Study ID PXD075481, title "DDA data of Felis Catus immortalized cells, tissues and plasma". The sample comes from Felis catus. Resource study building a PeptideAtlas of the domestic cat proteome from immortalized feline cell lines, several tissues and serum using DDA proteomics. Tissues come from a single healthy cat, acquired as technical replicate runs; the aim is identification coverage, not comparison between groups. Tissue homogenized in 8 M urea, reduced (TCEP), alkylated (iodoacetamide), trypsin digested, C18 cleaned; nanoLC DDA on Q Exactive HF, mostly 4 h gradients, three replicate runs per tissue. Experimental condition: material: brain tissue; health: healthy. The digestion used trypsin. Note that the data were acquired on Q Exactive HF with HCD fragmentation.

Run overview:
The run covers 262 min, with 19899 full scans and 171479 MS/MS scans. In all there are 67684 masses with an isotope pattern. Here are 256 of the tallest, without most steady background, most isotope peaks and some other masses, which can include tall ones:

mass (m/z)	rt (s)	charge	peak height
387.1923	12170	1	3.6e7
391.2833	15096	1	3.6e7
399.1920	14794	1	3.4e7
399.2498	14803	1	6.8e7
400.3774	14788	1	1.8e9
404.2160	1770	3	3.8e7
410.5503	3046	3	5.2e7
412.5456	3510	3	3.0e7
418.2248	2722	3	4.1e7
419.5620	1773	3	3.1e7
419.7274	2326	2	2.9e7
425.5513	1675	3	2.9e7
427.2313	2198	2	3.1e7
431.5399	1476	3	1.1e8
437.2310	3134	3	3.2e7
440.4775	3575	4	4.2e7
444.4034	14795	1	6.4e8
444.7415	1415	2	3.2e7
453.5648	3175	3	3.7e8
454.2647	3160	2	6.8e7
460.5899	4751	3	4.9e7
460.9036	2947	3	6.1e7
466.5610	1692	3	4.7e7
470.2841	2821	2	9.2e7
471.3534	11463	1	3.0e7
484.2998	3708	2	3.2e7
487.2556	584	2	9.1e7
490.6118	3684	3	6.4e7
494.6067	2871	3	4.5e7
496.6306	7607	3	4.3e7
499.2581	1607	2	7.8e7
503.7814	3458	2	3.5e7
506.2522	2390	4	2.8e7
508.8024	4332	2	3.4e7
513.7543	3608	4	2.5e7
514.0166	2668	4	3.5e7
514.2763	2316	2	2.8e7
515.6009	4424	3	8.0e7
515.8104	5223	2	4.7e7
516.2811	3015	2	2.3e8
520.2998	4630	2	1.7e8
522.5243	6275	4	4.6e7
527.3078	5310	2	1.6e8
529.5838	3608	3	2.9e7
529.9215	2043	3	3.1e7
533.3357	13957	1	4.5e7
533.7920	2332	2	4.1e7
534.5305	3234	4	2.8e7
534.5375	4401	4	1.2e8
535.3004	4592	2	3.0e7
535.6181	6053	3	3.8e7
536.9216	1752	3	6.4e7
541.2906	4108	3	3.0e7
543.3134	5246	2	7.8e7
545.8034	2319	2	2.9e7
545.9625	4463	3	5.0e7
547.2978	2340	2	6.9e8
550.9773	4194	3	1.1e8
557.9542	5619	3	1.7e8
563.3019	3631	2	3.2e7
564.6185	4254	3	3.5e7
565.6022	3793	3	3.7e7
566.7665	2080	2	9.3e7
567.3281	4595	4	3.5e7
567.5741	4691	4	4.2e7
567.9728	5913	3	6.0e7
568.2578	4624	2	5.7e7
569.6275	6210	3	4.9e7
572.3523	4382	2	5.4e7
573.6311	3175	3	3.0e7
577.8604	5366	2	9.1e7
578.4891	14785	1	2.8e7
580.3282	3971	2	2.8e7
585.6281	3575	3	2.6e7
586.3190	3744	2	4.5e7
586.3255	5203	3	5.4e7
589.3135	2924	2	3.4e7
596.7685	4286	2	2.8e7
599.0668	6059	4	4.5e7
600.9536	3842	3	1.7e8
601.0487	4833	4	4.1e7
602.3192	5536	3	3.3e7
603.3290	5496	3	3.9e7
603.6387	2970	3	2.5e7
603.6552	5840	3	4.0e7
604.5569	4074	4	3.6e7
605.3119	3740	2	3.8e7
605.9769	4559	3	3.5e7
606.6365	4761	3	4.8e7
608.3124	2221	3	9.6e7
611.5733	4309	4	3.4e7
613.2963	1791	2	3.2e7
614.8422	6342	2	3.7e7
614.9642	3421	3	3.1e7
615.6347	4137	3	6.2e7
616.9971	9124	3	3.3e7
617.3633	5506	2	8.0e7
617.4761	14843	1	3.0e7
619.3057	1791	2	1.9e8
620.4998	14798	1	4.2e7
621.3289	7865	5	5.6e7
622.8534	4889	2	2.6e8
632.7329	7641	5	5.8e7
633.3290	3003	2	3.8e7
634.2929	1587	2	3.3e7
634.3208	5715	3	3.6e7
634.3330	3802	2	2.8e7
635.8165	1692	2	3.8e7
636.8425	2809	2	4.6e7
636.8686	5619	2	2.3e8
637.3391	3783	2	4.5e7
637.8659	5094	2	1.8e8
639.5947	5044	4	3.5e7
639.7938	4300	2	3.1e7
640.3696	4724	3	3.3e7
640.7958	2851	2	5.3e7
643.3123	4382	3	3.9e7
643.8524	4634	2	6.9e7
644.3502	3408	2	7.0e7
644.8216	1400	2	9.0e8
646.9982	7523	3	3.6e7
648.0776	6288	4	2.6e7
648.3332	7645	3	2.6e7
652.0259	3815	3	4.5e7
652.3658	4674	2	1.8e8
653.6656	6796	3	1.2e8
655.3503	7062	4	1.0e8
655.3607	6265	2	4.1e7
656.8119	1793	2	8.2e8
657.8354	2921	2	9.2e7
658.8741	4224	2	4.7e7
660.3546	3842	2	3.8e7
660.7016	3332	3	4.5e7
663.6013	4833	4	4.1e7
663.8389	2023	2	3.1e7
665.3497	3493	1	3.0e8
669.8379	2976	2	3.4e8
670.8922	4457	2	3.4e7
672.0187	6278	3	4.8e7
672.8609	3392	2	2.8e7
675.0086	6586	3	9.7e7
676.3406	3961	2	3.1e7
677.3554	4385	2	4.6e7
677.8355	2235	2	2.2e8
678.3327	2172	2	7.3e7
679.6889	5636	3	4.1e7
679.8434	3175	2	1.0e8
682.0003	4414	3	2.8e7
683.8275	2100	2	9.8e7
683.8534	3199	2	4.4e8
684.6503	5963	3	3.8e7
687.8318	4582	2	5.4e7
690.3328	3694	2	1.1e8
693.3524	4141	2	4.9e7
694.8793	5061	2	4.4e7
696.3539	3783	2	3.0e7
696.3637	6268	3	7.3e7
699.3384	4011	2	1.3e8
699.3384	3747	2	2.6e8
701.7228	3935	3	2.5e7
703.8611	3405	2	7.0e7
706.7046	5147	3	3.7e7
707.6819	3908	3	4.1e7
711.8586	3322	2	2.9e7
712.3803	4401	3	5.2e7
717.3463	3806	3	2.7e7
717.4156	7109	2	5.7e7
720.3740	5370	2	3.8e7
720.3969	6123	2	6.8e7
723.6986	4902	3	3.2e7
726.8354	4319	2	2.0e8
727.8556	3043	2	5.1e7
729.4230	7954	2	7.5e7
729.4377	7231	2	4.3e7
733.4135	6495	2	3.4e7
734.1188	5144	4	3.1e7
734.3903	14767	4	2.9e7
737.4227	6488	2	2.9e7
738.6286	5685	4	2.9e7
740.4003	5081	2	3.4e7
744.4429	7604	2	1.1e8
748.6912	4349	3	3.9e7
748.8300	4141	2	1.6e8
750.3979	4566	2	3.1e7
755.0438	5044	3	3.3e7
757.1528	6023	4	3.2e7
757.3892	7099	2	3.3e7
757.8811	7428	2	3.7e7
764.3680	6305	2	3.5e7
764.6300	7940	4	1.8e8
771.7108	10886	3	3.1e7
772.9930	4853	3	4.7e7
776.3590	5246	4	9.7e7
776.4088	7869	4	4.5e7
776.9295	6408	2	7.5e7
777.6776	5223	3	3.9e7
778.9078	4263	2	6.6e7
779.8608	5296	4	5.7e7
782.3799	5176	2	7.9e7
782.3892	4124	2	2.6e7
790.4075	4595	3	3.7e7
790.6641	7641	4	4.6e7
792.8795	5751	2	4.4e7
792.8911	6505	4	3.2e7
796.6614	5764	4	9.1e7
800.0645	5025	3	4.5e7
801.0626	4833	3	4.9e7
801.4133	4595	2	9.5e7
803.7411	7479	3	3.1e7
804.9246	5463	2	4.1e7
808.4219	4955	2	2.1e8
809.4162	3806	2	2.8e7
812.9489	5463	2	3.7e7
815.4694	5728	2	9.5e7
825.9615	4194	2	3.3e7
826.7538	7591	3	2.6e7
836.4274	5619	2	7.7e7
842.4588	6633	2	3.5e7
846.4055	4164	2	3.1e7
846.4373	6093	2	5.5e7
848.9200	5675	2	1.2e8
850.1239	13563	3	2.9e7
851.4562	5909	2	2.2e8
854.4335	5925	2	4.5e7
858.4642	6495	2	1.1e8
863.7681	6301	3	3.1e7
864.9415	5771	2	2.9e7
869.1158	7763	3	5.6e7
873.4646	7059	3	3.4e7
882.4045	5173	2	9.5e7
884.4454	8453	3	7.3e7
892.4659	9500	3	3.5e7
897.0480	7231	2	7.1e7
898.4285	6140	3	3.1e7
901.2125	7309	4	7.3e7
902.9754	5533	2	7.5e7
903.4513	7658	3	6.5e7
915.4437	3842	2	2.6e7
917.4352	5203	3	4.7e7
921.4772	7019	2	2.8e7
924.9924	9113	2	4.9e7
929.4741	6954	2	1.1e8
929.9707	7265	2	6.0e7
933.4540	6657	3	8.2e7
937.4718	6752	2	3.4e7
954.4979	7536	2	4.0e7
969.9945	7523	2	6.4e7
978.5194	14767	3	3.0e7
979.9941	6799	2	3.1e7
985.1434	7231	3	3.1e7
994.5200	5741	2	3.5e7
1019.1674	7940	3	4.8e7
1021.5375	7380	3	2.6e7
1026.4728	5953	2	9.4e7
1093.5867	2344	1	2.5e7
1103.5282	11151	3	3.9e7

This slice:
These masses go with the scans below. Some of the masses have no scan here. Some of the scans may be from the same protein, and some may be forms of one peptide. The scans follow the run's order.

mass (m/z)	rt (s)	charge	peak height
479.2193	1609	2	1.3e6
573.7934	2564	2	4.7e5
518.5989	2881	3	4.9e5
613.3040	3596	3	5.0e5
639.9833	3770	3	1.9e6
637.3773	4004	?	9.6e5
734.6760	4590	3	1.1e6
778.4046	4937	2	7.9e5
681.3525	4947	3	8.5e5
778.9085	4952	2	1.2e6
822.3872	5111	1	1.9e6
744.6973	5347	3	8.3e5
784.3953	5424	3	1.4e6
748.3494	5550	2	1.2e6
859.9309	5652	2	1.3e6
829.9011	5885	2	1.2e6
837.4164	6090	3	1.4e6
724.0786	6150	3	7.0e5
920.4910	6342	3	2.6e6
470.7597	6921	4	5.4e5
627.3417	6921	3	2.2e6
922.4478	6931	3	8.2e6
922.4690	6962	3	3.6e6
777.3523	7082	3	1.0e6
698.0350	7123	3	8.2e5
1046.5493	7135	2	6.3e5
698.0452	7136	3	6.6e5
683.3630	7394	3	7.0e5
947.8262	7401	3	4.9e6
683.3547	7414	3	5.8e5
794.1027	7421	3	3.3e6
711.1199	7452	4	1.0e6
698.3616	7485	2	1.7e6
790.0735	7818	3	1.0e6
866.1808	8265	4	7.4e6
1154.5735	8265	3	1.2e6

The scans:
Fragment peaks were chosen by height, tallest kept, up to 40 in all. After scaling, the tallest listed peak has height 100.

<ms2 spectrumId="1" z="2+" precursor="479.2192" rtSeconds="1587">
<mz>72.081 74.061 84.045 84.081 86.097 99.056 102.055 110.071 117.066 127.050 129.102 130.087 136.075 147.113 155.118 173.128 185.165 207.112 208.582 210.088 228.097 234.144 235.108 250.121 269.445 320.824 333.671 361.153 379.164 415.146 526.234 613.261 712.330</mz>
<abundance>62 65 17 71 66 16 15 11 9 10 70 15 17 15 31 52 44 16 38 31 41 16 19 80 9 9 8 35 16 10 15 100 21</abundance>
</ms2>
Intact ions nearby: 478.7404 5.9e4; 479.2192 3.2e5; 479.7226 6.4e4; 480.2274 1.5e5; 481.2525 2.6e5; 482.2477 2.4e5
Call: GSTVSFECK
Certainty: 99%
Identified fragments:
72.081  immonium V
74.061  immonium T
84.045  immonium E-H2O
84.081  immonium K-NH3
102.055  immonium E
117.066  a(2)
127.050  b(2)-H2O
129.102  y(1)-H2O
130.087  y(1)-NH3
147.113  y(1)
228.097  b(3)-H2O
250.121  y(2)
361.153  y(3)-H2O
379.164  y(3)
526.234  y(4)
613.261  y(5)
712.330  y(6)

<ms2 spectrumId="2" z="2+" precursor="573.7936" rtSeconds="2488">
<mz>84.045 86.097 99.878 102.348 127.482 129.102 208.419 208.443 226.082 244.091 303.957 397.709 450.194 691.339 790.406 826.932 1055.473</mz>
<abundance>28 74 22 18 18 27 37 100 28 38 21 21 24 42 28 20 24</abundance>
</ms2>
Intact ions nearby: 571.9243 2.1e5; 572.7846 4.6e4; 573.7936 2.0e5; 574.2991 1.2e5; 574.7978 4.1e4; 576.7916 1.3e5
Call: ENIVIQCEAK
Certainty: 90%
Identified fragments:
84.045  immonium E-H2O
86.097  immonium L/I
129.102  y(1)-H2O
226.082  b(2)-H2O
244.091  b(2)
450.194  y(4)
691.339  y(6)
790.406  y(7)

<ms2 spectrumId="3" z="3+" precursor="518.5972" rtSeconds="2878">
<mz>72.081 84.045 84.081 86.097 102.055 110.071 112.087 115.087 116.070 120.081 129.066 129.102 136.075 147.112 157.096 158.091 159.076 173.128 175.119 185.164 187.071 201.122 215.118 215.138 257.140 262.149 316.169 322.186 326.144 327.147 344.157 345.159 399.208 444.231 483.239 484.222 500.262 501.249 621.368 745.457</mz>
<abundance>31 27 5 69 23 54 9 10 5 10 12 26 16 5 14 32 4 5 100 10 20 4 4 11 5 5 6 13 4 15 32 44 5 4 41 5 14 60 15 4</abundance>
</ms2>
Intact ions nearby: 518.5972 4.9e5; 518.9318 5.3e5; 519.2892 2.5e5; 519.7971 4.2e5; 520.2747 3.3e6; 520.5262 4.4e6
Call: ALHFDTVEEIHSR
Certainty: 90%
Identified fragments:
72.081  immonium V
84.045  immonium E-H2O
86.097  immonium L/I
102.055  immonium E
110.071  immonium H
112.087  immonium R-NH3
120.081  immonium F
158.091  y(1)-NH3
173.128  internal TV-CO
175.119  y(1)
201.122  internal TV
262.149  y(2)
322.186  b(3)
399.208  y(3)

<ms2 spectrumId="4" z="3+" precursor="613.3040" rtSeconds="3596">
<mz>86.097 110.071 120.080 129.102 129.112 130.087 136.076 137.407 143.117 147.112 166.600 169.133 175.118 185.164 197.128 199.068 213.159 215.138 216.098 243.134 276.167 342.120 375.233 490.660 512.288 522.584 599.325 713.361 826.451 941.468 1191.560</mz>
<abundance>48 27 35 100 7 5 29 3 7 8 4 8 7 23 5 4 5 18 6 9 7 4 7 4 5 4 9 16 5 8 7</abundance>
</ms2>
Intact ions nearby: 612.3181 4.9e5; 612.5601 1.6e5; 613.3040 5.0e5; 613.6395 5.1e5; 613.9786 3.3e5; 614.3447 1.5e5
Call: FKLEESYDLNSHLSR
Certainty: 99%
Identified fragments:
86.097  immonium L/I
110.071  immonium H
120.080  immonium F
129.112  immonium R
136.076  immonium Y
175.118  y(1)
276.167  b(2)
375.233  y(3)
512.288  y(4)
599.325  y(5)
713.361  y(6)
826.451  y(7)
941.468  y(8)
1191.560  y(10)

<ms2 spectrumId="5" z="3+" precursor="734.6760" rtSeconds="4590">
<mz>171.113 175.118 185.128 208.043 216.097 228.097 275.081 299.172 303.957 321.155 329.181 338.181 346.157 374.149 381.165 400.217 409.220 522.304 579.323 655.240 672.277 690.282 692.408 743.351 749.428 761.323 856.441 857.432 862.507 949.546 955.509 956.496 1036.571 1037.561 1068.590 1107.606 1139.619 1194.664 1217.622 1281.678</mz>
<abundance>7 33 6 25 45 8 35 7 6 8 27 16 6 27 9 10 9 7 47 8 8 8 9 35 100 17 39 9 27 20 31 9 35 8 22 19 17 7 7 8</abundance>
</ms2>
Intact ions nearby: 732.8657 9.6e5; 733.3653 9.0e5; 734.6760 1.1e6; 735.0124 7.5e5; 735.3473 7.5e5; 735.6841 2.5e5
Call: C(+57.02)NVASSAAC(+57.02)SSASSLGLGLAYR
Certainty: 99%
Identified fragments:
171.113  internal VA
175.118  y(1)
185.128  internal LA
275.081  b(2)
321.155  y(2)-NH3
338.181  y(2)
346.157  a(3)
374.149  b(3)
409.220  y(3)
522.304  y(4)
579.323  y(5)
672.277  b(7)-H2O
690.282  b(7)
692.408  y(6)
749.428  y(7)
761.323  b(8)
862.507  y(8)
949.546  y(9)
1036.571  y(10)
1107.606  y(11)
1194.664  y(12)
1281.678  y(13)

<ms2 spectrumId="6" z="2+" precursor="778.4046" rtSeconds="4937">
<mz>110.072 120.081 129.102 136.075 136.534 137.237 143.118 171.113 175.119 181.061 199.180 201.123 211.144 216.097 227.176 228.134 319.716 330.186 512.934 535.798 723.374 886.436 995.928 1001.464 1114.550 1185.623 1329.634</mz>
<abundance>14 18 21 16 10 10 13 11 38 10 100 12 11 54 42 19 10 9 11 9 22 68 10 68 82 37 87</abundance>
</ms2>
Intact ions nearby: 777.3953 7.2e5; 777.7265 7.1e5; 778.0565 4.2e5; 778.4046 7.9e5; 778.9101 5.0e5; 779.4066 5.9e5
Call: IISQLDYSNFSIR
Certainty: 99%
Identified fragments:
120.081  immonium F
136.075  immonium Y
175.119  y(1)
199.180  a(2)
201.123  internal IS
216.097  internal SQ
227.176  b(2)
723.374  y(6)
886.436  y(7)
1001.464  y(8)
1114.550  y(9)
1329.634  y(11)

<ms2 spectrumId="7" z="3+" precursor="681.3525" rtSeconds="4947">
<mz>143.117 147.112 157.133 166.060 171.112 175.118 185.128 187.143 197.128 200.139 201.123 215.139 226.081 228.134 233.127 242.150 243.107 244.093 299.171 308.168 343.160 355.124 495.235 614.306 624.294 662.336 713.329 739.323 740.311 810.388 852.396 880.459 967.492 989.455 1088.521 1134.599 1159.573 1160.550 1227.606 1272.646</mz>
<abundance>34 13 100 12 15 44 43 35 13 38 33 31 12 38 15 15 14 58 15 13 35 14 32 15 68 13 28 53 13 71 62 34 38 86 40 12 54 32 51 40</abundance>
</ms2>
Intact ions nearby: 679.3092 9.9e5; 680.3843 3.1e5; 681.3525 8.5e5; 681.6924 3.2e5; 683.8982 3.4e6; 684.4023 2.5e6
Call: unidentified

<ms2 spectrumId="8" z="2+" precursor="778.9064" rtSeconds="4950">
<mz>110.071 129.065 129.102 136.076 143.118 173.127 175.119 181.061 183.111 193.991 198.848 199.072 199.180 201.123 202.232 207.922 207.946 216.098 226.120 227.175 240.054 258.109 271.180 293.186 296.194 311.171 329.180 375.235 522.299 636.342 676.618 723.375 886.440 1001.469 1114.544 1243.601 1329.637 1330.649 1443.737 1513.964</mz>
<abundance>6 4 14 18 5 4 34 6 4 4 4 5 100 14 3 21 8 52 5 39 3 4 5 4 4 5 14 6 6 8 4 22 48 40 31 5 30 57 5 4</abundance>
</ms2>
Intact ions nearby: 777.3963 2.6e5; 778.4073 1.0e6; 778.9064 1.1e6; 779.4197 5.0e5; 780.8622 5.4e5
Call: IISQLDYSNFSIR selected as M+1
Certainty: 90%
Identified fragments:
136.076  immonium Y
173.127  internal IS-CO
175.119  y(1)
183.111  internal IS-H2O
199.180  a(2)
201.123  internal IS
216.098  internal SQ
227.175  b(2)
271.180  y(2)-NH3
296.194  b(3)-H2O
311.171  internal ISQ-H2O
329.180  internal ISQ
375.235  y(3)
522.299  y(4)
636.342  y(5)
723.375  y(6)
886.440  y(7)
1001.469  y(8)
1114.544  y(9)
1329.637  y(11)
1330.649  y(11) M+1

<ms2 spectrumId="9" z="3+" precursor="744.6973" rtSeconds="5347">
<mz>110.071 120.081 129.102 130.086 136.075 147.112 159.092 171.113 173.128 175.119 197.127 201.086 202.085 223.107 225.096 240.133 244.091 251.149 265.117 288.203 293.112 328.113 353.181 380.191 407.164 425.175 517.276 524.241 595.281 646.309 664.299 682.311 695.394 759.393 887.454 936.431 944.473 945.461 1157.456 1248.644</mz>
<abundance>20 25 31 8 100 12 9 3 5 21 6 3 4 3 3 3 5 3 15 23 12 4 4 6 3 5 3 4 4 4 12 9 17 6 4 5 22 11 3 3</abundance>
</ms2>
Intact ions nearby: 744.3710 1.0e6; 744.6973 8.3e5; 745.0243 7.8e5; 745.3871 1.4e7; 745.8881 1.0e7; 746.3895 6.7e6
Call: HSAEVASYQDSIGQLENDLR
Certainty: 99%
Identified fragments:
110.071  immonium H
136.075  immonium Y
171.113  internal VA
175.119  y(1)
201.086  internal AE
225.096  b(2)
244.091  internal QD
288.203  y(2)
407.164  b(4)-H2O
425.175  b(4)
517.276  y(4)
524.241  b(5)
595.281  b(6)
646.309  y(5)
664.299  b(7)-H2O
682.311  b(7)
759.393  y(6)
887.454  y(7)
944.473  y(8)

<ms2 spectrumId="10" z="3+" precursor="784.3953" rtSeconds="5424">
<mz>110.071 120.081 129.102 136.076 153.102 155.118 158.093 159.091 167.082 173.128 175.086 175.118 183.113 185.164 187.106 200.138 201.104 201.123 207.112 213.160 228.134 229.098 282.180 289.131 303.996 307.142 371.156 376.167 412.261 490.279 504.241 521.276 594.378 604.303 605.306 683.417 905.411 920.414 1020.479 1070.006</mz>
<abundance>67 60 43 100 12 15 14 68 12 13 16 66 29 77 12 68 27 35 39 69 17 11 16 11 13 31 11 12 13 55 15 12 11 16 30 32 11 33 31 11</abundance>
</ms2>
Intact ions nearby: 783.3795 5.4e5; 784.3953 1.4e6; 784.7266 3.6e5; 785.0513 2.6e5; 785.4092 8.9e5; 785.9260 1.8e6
Call: VLVSLSAGGRDEGNYLDDALMR
Certainty: 90%
Identified fragments:
136.076  immonium Y
158.093  y(1)-NH3
173.128  internal SL-CO
175.118  y(1)
183.113  internal SL-H2O
185.164  a(2)
187.106  internal VS
201.123  internal SL
213.160  b(2)
289.131  y(2)-NH3
490.279  y(4)
605.306  y(5)
920.414  y(17)++
1020.479  y(19)++
1070.006  y(20)++

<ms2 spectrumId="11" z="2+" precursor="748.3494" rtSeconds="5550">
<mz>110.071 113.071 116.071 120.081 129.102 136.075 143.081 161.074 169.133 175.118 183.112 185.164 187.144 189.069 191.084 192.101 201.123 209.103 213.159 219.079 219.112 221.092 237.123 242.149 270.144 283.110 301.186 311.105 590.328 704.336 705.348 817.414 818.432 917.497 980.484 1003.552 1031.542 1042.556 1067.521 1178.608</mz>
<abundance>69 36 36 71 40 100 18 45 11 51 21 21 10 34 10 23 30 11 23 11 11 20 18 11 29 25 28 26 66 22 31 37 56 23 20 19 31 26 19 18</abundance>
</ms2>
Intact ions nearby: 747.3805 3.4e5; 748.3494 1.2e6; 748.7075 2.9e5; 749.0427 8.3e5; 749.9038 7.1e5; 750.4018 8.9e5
Call: GMEFNVLDSLNTR
Certainty: 90%
Identified fragments:
120.081  immonium F
161.074  a(2)
175.118  y(1)
189.069  b(2)
590.328  y(5)
705.348  y(6)
818.432  y(7)
917.497  y(8)
1031.542  y(9)
1178.608  y(10)

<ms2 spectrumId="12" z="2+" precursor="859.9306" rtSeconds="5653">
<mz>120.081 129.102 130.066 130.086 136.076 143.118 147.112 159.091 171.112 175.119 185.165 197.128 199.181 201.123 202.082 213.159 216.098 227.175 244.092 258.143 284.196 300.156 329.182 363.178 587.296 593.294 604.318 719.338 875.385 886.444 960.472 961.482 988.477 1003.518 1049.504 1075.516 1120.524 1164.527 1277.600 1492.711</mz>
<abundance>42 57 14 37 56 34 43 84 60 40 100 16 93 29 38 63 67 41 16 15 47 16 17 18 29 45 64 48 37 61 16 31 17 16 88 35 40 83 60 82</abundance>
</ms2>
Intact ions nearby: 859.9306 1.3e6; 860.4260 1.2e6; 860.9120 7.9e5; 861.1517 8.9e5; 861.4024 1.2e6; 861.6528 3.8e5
Compared with scan 6, the neutral mass is about 163.05 Da heavier. The peaks in common include that scan's b(2). Moved by the same mass: scan 6's y(6) to 886.444 (y(7) here), y(7) to 1049.504 (y(8) here), y(8) to 1164.527 (y(9) here), y(9) to 1277.600 (y(10) here), y(11) to 1492.711 (y(12) here).
Call: IISQLDYSNFSIRY
Certainty: 90%
Identified fragments:
120.081  immonium F
136.076  immonium Y
199.181  a(2)
227.175  b(2)
329.182  internal ISQ
886.444  y(7)
1049.504  y(8)
1164.527  y(9)
1277.600  y(10)
1492.711  y(12)
Probably co-isolated: YTEHSTVGLAQQWDQLDQLGMR, charge 3, m/z 859.40; its peaks: y(1) 175.119, y(3) 363.178, y(5) 604.318, b(8) 875.385, b(9) 988.477, y(9) 1075.516

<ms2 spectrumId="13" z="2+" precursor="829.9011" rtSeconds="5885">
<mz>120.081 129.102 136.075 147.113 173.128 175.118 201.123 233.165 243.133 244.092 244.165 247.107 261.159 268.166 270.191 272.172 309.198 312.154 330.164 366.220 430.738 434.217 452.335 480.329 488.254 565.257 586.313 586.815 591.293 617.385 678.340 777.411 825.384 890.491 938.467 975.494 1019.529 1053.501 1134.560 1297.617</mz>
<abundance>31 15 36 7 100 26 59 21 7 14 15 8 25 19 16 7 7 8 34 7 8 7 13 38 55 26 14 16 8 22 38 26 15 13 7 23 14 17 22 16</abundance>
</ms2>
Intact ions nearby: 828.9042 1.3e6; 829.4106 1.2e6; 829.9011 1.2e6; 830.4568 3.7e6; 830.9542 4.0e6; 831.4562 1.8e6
Call: SLEYLDLSFNQMAK
Certainty: 99%
Identified fragments:
120.081  immonium F
129.102  y(1)-H2O
136.075  immonium Y
147.113  y(1)
173.128  a(2)
201.123  b(2)
312.154  b(3)-H2O
330.164  b(3)
591.293  y(5)
825.384  y(7)
938.467  y(8)
1053.501  y(9)
Probably co-isolated: RIPIHNEDITYDELVLMMQR, charge 3, m/z 829.42; its peaks: y(1) 175.118, b(2) 270.191, y(3) 434.217, b(4) 480.329, y(4) 565.257, b(5) 617.385, y(5) 678.340, y(6) 777.411, y(7) 890.491, b(8) 975.494, y(8) 1019.529, y(9) 1134.560, y(10) 1297.617

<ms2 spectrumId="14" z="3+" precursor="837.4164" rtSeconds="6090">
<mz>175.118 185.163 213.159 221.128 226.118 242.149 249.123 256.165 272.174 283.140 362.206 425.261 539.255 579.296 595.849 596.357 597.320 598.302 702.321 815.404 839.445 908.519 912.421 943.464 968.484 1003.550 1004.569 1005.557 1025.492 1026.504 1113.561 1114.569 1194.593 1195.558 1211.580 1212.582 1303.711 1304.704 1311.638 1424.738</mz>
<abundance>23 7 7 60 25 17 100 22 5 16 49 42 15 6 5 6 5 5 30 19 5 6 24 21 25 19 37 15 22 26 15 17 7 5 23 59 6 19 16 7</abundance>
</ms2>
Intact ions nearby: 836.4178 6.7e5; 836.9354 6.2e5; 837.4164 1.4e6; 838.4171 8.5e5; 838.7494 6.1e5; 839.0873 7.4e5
Call: LQAFHIEEPQ(+0.98)AMGLQLYYNSR selected as M+1
Certainty: 50%
Alternative assignments: LQAFHIEEPQAMGLQLYYNSR selected as M+2 (40%)
A deamidated peptide is hard to tell from a heavier isotope of the unmodified one.
Identified fragments, assuming the first:
175.118  y(1)
242.149  b(2)
539.255  y(4)
579.296  b(5)-H2O
597.320  b(5)
702.321  y(5)
815.404  y(6)
839.445  b(7)
943.464  y(7)
968.484  b(8)
1025.492  y(17)++
1113.561  y(9)
1114.569  y(9) M+1
1194.593  b(10)

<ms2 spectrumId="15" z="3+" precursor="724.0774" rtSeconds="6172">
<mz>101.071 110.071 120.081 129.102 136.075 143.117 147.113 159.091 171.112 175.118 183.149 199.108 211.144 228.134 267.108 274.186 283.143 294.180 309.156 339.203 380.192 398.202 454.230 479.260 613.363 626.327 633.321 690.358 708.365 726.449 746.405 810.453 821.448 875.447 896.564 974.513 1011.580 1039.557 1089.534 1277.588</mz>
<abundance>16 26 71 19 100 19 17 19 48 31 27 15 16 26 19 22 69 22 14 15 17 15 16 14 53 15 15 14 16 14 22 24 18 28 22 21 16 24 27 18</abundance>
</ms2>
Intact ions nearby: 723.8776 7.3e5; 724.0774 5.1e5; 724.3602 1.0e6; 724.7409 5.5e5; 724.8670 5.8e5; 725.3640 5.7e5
Call: HEIVQTLPLQDGLIPLEVR
Certainty: 99%
Identified fragments:
101.071  immonium Q
110.071  immonium H
175.118  y(1)
267.108  b(2)
274.186  y(2)
339.203  internal PLQ
380.192  b(3)
454.230  internal PLQD
479.260  b(4)
613.363  y(5)
690.358  b(6)-H2O
708.365  b(6)
726.449  y(6)
821.448  b(7)
1011.580  y(9)
Probably co-isolated: VAGMDVELTVEER, charge 2, m/z 724.35; its peaks: b(2) 171.112, b(3) 228.134, y(5) 633.321, y(6) 746.405, y(7) 875.447, y(8) 974.513, y(9) 1089.534

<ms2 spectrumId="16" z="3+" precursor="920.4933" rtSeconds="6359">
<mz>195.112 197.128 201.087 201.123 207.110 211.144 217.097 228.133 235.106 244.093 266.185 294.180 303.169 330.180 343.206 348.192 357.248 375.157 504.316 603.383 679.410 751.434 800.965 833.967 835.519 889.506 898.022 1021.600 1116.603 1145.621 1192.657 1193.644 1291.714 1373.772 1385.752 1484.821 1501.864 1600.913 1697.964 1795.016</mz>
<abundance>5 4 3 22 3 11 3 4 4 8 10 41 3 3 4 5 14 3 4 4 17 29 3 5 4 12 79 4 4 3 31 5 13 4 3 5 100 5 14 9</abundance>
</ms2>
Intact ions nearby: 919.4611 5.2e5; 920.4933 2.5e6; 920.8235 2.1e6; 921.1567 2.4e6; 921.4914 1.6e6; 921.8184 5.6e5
Call: SLFSSAENEPPVPLVGNWRPPQPIK
Certainty: 99%
Identified fragments:
195.112  internal PP
197.128  internal PV
201.087  internal AE
201.123  b(2)
207.110  internal FS-CO
211.144  internal PL
217.097  internal FS-H2O
235.106  internal FS
244.093  internal EN
294.180  internal PPV
330.180  b(3)-H2O
348.192  b(3)
357.248  y(3)
504.316  internal PPVPL
603.383  internal PPVPLV
679.410  y(6)
751.434  y(13)++
800.965  y(14)++
835.519  y(7)
889.506  y(16)-NH3++
898.022  y(16)++
1021.600  y(8)
1192.657  y(10)
1291.714  y(11)
1484.821  y(13)-NH3
1501.864  y(13)
1600.913  y(14)
1697.964  y(15)
1795.016  y(16)

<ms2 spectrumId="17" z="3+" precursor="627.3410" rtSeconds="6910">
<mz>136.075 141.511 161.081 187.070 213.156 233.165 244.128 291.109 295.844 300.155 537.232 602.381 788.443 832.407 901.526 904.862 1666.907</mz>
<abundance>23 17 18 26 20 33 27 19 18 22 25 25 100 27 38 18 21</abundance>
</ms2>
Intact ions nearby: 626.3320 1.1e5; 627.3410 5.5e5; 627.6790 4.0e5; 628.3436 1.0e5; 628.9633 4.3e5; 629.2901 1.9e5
Call: EKGEFQLFLDALDKVK
Certainty: 90%
Identified fragments:
300.155  internal LDA
602.381  y(5)
788.443  y(7)
832.407  b(7)
901.526  y(8)

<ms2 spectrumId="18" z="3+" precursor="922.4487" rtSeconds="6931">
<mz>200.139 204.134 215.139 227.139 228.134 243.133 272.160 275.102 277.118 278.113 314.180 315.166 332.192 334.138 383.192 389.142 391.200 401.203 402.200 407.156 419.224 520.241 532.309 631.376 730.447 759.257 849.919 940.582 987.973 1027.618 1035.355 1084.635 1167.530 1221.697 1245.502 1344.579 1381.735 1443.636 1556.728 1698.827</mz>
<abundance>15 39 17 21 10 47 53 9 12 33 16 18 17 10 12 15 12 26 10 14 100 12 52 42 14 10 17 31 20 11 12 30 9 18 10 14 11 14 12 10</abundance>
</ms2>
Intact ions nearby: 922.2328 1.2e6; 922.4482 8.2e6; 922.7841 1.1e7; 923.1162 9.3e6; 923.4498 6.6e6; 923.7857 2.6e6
Call: SALEYNIFEGMEC(+57.02)HGSPLVVISQGK
Certainty: 99%
Identified fragments:
200.139  internal NI-CO
204.134  y(2)
215.139  internal LE-CO
228.134  internal NI
243.133  internal LE
272.160  b(3)
277.118  internal FE
278.113  internal YN
314.180  y(3)-H2O
315.166  y(3)-NH3
332.192  y(3)
334.138  internal FEG
383.192  b(4)-H2O
389.142  internal EYN-H2O
391.200  internal YNI
401.203  b(4)
402.200  y(4)-NH3
407.156  internal EYN
419.224  y(4)
520.241  internal LEYN
532.309  y(5)
631.376  y(6)
730.447  y(7)
849.919  y(16)++
940.582  y(9)
987.973  y(18)++
1027.618  y(10)
1084.635  y(11)
1221.697  y(12)
1381.735  y(13)
1698.827  y(16)

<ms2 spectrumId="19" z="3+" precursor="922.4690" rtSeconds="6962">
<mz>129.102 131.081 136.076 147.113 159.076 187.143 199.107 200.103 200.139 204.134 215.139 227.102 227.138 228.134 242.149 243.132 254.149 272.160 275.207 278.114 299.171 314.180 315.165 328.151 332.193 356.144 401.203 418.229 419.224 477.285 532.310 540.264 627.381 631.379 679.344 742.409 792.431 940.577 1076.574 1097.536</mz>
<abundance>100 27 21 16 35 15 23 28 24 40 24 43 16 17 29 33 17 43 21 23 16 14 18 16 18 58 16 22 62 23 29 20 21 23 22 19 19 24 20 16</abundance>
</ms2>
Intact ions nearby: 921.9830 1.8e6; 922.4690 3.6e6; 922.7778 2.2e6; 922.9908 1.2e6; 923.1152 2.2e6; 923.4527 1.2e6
Same precursor as scan 18. The peaks in common include scan 18's b(3), b(4), y(2), y(3), y(4), y(5), y(6) and y(9).
Call: SALEYNIFEGMEC(+57.02)HGSPLVVISQGK
Certainty: 90%
Identified fragments:
129.102  y(1)-H2O
131.081  a(2)
136.076  immonium Y
147.113  y(1)
159.076  b(2)
204.134  y(2)
254.149  b(3)-H2O
272.160  b(3)
314.180  y(3)-H2O
315.165  y(3)-NH3
332.193  y(3)
401.203  b(4)
419.224  y(4)
532.310  y(5)
631.379  y(6)
940.577  y(9)

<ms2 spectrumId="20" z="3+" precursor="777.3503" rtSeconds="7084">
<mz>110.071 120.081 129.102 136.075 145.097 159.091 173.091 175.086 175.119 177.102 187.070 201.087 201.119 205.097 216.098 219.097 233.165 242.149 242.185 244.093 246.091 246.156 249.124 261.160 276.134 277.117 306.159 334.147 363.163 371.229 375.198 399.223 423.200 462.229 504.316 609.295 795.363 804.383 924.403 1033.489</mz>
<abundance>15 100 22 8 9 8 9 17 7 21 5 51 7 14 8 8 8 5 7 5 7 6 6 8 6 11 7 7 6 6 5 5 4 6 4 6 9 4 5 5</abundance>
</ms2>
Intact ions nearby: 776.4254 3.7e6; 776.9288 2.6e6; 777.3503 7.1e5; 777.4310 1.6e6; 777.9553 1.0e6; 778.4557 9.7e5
Call: AFVHWYVGEGMEEGEFSEAR
Certainty: 90%
Identified fragments:
110.071  immonium H
120.081  immonium F
136.075  immonium Y
159.091  immonium W
175.119  y(1)
244.093  internal GEG
246.156  y(2)
375.198  y(3)
462.229  y(4)
609.295  y(5)
795.363  y(7)
804.383  b(6)
924.403  y(8)

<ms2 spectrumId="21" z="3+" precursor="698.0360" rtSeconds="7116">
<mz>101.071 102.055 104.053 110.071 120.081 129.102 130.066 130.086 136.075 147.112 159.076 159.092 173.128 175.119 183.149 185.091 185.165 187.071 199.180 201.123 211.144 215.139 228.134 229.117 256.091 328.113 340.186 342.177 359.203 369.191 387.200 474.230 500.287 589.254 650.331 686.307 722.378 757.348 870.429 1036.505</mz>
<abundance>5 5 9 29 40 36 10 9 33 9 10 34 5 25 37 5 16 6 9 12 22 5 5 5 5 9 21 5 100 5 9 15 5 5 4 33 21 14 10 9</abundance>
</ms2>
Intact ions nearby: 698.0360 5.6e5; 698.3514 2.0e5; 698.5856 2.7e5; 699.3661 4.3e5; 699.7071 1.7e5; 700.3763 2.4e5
Call: ISWLLNGVPIEIAPDDPSR
Certainty: 99%
Identified fragments:
102.055  immonium E
159.092  immonium W
173.128  a(2)
175.119  y(1)
183.149  internal PI-CO
185.091  internal PS
201.123  b(2)
211.144  internal PI
228.134  internal LN
328.113  internal PDD
340.186  internal PIE
342.177  y(3)-NH3
359.203  y(3)
369.191  b(3)-H2O
387.200  b(3)
474.230  y(4)
500.287  b(4)
589.254  y(5)
686.307  y(6)
757.348  y(7)
870.429  y(8)

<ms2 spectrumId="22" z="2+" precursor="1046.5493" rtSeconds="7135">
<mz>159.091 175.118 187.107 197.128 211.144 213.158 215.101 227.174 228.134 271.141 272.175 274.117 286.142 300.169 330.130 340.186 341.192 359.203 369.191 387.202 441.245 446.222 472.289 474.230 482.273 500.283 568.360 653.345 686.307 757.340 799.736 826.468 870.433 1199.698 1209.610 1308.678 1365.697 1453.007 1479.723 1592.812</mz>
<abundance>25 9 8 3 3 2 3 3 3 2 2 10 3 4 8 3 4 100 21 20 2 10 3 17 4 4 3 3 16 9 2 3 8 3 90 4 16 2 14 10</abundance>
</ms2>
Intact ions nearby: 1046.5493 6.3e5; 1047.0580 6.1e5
Same neutral mass as scan 21, at another charge and at about the same time. Recurring here: scan 21's b(3), b(4), y(1), y(3), y(4), y(6), y(7) and y(8).
Call: ISWLLNGVPIEIAPDDPSR
Certainty: 98%
Identified fragments:
159.091  immonium W
175.118  y(1)
197.128  internal VP
211.144  internal PI
227.174  internal LL
228.134  internal LN
271.141  internal NGV
272.175  internal WL-CO
274.117  internal SW
300.169  internal WL
340.186  internal PIE
341.192  y(3)-H2O
359.203  y(3)
369.191  b(3)-H2O
387.202  b(3)
472.289  a(4)
474.230  y(4)
482.273  b(4)-H2O
500.283  b(4)
686.307  y(6)
757.340  y(7)
870.433  y(8)
1209.610  y(11)
1308.678  y(12)
1365.697  y(13)
1479.723  y(14)
1592.812  y(15)

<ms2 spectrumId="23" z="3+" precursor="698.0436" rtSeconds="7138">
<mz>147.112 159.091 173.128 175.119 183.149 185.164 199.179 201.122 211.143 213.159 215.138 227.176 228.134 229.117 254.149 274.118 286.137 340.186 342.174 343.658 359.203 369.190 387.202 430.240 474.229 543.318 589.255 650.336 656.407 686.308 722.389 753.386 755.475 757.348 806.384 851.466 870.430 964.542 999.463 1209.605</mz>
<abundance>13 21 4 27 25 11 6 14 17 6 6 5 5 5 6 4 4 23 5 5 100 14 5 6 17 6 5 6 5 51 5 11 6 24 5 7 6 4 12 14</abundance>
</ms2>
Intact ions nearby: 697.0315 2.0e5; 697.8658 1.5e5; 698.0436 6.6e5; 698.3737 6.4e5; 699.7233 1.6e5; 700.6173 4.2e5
The same precursor as scan 21 and at about the same time. Recurring here: that scan's b(3), y(1), y(3), y(4), y(5), y(6), y(7) and y(8).
Call: ISWLLNGVPIEIAPDDPSR
Certainty: 99%
Identified fragments:
159.091  immonium W
173.128  a(2)
175.119  y(1)
183.149  internal PI-CO
199.179  internal LL-CO
201.122  b(2)
211.143  internal PI
227.176  internal LL
228.134  internal LN
254.149  internal GVP
274.118  internal SW
340.186  internal PIE
342.174  y(3)-NH3
343.658  y(6)++
359.203  y(3)
369.190  b(3)-H2O
387.202  b(3)
474.229  y(4)
589.255  y(5)
686.308  y(6)
757.348  y(7)
870.430  y(8)
999.463  y(9)
1209.605  y(11)

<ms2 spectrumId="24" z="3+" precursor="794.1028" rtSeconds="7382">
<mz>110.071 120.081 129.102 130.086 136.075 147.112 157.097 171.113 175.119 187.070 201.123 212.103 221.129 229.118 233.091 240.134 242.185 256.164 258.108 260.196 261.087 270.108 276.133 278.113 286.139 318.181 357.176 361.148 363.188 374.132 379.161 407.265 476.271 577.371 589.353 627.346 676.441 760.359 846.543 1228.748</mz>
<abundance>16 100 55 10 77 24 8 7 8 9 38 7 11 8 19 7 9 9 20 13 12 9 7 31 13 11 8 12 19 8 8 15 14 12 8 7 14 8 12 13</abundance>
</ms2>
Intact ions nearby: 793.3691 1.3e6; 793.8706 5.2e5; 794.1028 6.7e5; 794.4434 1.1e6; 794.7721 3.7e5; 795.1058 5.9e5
Call: YNTFGEALKQPDGIAVVGIFLK
Certainty: 90%
Identified fragments:
120.081  immonium F
129.102  y(1)-H2O
130.086  y(1)-NH3
136.075  immonium Y
147.112  y(1)
157.097  internal VG
171.113  internal GI
187.070  internal GE
242.185  y(2)-H2O
256.164  internal VVG
258.108  internal GEA
260.196  y(2)
261.087  b(2)-NH3
270.108  internal PDG
278.113  b(2)
286.139  internal DGI
318.181  internal GIF
357.176  internal DGIA
361.148  b(3)-H2O
379.161  b(3)
407.265  y(3)
577.371  y(5)
676.441  y(6)
846.543  y(8)

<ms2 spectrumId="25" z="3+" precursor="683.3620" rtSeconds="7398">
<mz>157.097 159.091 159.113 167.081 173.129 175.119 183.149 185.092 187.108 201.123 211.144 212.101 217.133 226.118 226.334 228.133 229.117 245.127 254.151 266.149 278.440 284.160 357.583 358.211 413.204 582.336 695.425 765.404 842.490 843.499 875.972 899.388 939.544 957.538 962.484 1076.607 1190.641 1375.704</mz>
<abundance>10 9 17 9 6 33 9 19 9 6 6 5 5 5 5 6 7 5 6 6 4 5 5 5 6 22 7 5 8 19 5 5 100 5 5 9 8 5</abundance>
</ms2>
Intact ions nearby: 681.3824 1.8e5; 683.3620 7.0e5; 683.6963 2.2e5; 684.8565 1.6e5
Call: LPSVEFNANHPFLFFIR
Certainty: 99%
Identified fragments:
157.097  internal PS-CO
159.113  internal SV-CO
167.081  internal PS-H2O
175.119  y(1)
183.149  a(2)
185.092  internal PS
187.108  internal SV
201.123  internal VE-CO
211.144  b(2)
217.133  internal PF-CO
229.117  internal VE
245.127  internal PF
266.149  internal PSV-H2O
284.160  internal PSV
358.211  internal PFL
413.204  internal PSVE
582.336  y(4)
695.425  y(5)
842.490  y(6)
875.972  y(14)++
939.544  y(7)
1076.607  y(8)
1190.641  y(9)
1375.704  y(11)

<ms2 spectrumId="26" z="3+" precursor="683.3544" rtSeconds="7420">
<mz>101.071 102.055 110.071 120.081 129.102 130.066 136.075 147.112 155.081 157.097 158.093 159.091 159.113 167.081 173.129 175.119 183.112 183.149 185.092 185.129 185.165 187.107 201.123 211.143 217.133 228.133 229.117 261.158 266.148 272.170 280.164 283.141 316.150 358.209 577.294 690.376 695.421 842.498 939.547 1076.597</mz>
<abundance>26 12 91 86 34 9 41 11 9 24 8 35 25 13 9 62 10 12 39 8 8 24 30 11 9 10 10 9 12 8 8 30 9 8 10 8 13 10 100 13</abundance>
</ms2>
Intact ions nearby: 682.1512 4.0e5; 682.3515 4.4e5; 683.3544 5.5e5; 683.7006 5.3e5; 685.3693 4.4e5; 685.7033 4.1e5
Same precursor as scan 25 and at about the same time. The peaks in common include scan 25's b(2), y(1), y(5), y(6), y(7) and y(8).
Call: LPSVEFNANHPFLFFIR
Certainty: 90%
Identified fragments:
102.055  immonium E
110.071  immonium H
120.081  immonium F
157.097  internal PS-CO
158.093  y(1)-NH3
159.113  internal SV-CO
167.081  internal PS-H2O
175.119  y(1)
183.149  a(2)
185.092  internal PS
187.107  internal SV
201.123  internal VE-CO
211.143  b(2)
229.117  internal VE
261.158  internal FL
280.164  b(3)-H2O
316.150  internal SVE
358.209  internal PFL
695.421  y(5)
842.498  y(6)
939.547  y(7)
1076.597  y(8)

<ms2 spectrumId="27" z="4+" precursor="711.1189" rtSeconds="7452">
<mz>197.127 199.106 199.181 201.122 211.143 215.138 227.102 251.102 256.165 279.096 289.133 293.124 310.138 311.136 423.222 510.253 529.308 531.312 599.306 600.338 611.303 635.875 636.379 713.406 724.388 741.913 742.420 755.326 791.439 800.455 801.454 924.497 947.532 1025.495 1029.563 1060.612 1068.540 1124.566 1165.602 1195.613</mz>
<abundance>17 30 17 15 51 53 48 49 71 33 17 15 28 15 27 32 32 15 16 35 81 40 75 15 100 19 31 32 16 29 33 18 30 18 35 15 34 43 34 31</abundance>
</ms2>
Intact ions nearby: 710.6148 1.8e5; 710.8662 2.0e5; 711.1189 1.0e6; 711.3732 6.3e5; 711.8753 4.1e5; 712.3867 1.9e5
Call: AALAGGTTMIIDHVVPEPGSSLLTSFEK
Certainty: 90%
Identified fragments:
256.165  b(3)
423.222  y(3)
510.253  y(4)
611.303  y(5)
724.388  y(6)
924.497  y(8)
1068.540  y(10)
1165.602  y(11)

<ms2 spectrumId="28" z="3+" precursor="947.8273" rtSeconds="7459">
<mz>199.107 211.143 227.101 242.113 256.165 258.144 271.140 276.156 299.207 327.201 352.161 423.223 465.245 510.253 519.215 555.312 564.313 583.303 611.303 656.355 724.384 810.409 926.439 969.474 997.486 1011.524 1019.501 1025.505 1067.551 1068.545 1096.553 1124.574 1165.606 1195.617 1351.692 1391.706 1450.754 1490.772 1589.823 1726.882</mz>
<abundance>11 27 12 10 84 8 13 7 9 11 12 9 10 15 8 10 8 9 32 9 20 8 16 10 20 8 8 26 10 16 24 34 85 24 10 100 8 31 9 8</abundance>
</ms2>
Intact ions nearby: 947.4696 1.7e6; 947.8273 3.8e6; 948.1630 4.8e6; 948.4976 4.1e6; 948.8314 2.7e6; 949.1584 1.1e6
The same neutral mass as scan 27, at another charge and at about the same time. The peaks in common include that scan's b(3), y(3), y(4), y(5), y(6), y(10) and y(11).
Call: AALAGGTTMIIDHVVPEPGSSLLTSFEK
Certainty: 99%
Identified fragments:
199.107  internal PE-CO
227.101  internal PE
242.113  internal PGS
256.165  b(3)
258.144  y(2)-H2O
276.156  y(2)
299.207  a(4)
327.201  b(4)
352.161  internal DHV
423.223  y(3)
465.245  internal IDHV
510.253  y(4)
555.312  internal PGSSLL
583.303  y(11)++
611.303  y(5)
724.384  y(6)
969.474  y(18)-NH3++
1011.524  y(9)
1068.545  y(10)
1165.606  y(11)
1351.692  b(14)
1391.706  y(13)
1450.754  b(15)
1490.772  y(14)
1589.823  y(15)
1726.882  y(16)

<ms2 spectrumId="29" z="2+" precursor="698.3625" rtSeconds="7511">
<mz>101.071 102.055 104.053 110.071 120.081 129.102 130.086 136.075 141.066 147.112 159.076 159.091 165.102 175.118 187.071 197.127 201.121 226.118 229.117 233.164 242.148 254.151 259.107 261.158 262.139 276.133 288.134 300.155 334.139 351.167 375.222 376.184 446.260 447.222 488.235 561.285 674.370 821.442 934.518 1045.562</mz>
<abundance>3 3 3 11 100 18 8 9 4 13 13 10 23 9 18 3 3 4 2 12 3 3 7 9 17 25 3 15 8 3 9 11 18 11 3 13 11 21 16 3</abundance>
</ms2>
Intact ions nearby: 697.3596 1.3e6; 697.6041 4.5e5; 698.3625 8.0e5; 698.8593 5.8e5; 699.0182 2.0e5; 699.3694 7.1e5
Call: GEFQLFLDALDK
Certainty: 99%
Identified fragments:
101.071  immonium Q
102.055  immonium E
120.081  immonium F
129.102  y(1)-H2O
130.086  y(1)-NH3
147.112  y(1)
159.076  a(2)
187.071  b(2)
201.121  internal LD-CO
229.117  internal LD
233.164  internal LF-CO
242.148  internal QL
261.158  internal LF
262.139  y(2)
276.133  internal FQ
300.155  internal LDA
334.139  b(3)
375.222  y(3)
376.184  internal FLD
446.260  y(4)
447.222  internal FLDA
561.285  y(5)
674.370  y(6)
821.442  y(7)
934.518  y(8)
1045.562  y(9)-NH3

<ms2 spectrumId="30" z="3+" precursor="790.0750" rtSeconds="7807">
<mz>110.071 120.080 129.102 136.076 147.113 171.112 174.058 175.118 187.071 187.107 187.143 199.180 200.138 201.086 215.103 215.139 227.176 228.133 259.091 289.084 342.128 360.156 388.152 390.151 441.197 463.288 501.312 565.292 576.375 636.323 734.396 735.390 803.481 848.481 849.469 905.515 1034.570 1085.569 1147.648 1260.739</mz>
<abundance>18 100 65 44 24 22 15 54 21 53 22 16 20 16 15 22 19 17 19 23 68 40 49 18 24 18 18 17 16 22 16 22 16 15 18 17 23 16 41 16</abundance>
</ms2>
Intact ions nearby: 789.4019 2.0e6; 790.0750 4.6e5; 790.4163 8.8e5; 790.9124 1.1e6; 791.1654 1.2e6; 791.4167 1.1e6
Call: TSQIGESFEEILEETVISTKK
Certainty: 90%
Identified fragments:
120.080  immonium F
129.102  y(1)-H2O
147.113  y(1)
463.288  y(4)
576.375  y(5)
905.515  y(8)
1034.570  y(9)
1147.648  y(10)
1260.739  y(11)

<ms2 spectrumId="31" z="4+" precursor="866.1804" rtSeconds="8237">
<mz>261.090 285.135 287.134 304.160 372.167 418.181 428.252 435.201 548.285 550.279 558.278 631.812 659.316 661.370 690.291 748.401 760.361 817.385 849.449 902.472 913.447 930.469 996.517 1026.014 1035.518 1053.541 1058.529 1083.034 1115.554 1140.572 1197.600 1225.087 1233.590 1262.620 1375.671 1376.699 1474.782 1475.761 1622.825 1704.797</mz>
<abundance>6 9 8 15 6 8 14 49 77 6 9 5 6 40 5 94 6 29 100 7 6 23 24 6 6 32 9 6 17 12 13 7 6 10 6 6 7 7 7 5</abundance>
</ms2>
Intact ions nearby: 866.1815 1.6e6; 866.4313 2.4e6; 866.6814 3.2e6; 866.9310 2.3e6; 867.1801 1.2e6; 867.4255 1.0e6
Call: ALADQC(+57.02)TGLQGFLVFHSFGGGTGSGFTSLLMER
Certainty: 90%
Identified fragments:
261.090  internal ME
285.135  internal FH
287.134  y(2)-NH3
304.160  y(2)
372.167  internal FHS
435.201  y(3)
548.285  y(4)
661.370  y(5)
748.401  y(6)
849.449  y(7)
996.517  y(8)
1053.541  y(9)
1140.572  y(10)
1197.600  y(11)
1375.671  b(13)

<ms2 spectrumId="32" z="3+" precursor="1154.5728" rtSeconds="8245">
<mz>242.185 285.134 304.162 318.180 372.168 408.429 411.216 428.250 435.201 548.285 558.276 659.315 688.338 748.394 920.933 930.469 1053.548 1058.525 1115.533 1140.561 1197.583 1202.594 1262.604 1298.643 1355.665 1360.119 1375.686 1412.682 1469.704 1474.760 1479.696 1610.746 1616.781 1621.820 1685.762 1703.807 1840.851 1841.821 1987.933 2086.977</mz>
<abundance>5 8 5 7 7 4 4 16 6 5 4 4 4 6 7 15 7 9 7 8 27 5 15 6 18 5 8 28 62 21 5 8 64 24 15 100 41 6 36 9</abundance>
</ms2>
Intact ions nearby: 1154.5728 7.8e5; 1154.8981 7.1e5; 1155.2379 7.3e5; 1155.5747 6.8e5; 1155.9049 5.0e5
The same neutral mass as scan 31, in a different charge state and at about the same time. Shared peaks include that scan's b(13), y(2), y(3), y(4), y(6), y(9), y(10) and y(11).
Call: ALADQC(+57.02)TGLQGFLVFHSFGGGTGSGFTSLLMER
Certainty: 99%
Identified fragments:
285.134  internal FH
304.162  y(2)
318.180  internal GFL
372.168  internal FHS
435.201  y(3)
548.285  y(4)
748.394  y(6)
920.933  y(18)++
1053.548  y(9)
1115.533  b(11)
1140.561  y(10)
1197.583  y(11)
1202.594  y(23)++
1262.604  b(12)
1298.643  y(12)
1355.665  y(13)
1375.686  b(13)
1412.682  y(14)
1469.704  y(15)
1474.760  b(14)
1616.781  y(16)
1621.820  b(15)
1685.762  y(17)-H2O
1703.807  y(17)
1840.851  y(18)
1987.933  y(19)
2086.977  y(20)

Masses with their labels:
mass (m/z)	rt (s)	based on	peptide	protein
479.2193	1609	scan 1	GSTVSFECK	NRCAM
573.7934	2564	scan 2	ENIVIQCEAK	NRCAM
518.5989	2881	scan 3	ALHFDTVEEIHSR	SERPINB1
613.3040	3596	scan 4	FKLEESYDLNSHLSR	SERPINB1
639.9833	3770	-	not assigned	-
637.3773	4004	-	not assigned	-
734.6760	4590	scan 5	C(+57.02)NVASSAAC(+57.02)SSASSLGLGLAYR	INA
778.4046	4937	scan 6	IISQLDYSNFSIR	ACYP2
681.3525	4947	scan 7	not assigned	-
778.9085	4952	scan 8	IISQLDYSNFSIR selected as M+1	ACYP2
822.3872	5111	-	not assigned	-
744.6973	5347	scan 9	HSAEVASYQDSIGQLENDLR	INA
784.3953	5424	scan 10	VLVSLSAGGRDEGNYLDDALMR	ANXA5
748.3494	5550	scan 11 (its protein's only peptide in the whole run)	GMEFNVLDSLNTR	AP3D1 (rests on one peptide)
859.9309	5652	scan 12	IISQLDYSNFSIRY	ACYP2
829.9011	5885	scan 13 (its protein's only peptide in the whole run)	SLEYLDLSFNQMAK	LUM (rests on one peptide)
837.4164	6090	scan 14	LQAFHIEEPQ(+0.98)AMGLQLYYNSR selected as M+1 (uncertain)	SERPINB10
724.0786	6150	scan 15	HEIVQTLPLQDGLIPLEVR	SELENBP1
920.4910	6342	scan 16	SLFSSAENEPPVPLVGNWRPPQPIK	CA3
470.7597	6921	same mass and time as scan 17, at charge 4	EKGEFQLFLDALDKVK	CA3
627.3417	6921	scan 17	EKGEFQLFLDALDKVK	CA3
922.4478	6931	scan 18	SALEYNIFEGMEC(+57.02)HGSPLVVISQGK	CRMP1
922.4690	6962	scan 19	SALEYNIFEGMEC(+57.02)HGSPLVVISQGK	CRMP1
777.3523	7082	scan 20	AFVHWYVGEGMEEGEFSEAR	TUBA4A
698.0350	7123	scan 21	ISWLLNGVPIEIAPDDPSR	NRCAM
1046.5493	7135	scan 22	ISWLLNGVPIEIAPDDPSR	NRCAM
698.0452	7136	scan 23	ISWLLNGVPIEIAPDDPSR	NRCAM
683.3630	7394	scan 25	LPSVEFNANHPFLFFIR	SERPINB10
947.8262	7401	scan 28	AALAGGTTMIIDHVVPEPGSSLLTSFEK	CRMP1
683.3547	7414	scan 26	LPSVEFNANHPFLFFIR	SERPINB10
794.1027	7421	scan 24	YNTFGEALKQPDGIAVVGIFLK	CA3
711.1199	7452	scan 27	AALAGGTTMIIDHVVPEPGSSLLTSFEK	CRMP1
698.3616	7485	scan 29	GEFQLFLDALDK	CA3
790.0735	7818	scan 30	TSQIGESFEEILEETVISTKK	INA
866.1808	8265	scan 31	ALADQC(+57.02)TGLQGFLVFHSFGGGTGSGFTSLLMER	a variant or close relative of TUBA4A
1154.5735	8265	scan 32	ALADQC(+57.02)TGLQGFLVFHSFGGGTGSGFTSLLMER	a variant or close relative of TUBA4A

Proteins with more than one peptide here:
- Scans 1, 2, 21, 22 and 23: 3 peptides of Neuronal cell adhesion molecule (NRCAM, A0ABI7X4R3). These scans cover residues 62-71, 392-410 and 560-568 of its 1216 residues.
- Scans 3 and 4: 2 peptides of Serpin domain-containing protein (SERPINB1, A0ABI7ZJH1). These scans cover residues 133-145 and 352-366 of its 469 residues.
- Scans 5, 9 and 30: 3 peptides of IF rod domain-containing protein (INA, A0ABI7W069). These scans cover residues 45-66, 346-365 and 463-483 of its 499 residues.
- Scans 6, 8 and 12: 2 peptides of acylphosphatase (ACYP2, A0ABI7VRA8). These scans cover residues 84-97 of its 97 residues.
- Scans 14, 25 and 26: 2 peptides of Serpin B10 (SERPINB10, A0ABI7X796). These scans cover residues 225-245 and 364-380 of its 396 residues.
- Scans 16, 17, 24 and 29: 4 peptides of Carbonic anhydrase (CA3, A0ABI7XYG0). These scans cover residues 127-148, 152-167 and 227-251 of its 260 residues.
- Scans 18, 19, 27 and 28: 2 peptides of Amidohydrolase-related domain-containing protein (CRMP1, A0ABI7Y6J8). These scans cover residues 209-236 and 541-565 of its 686 residues.
- Scans 20, 31 and 32: 2 peptides of Tubulin alpha chain (TUBA4A, A0ABI8A487) or of its close relatives.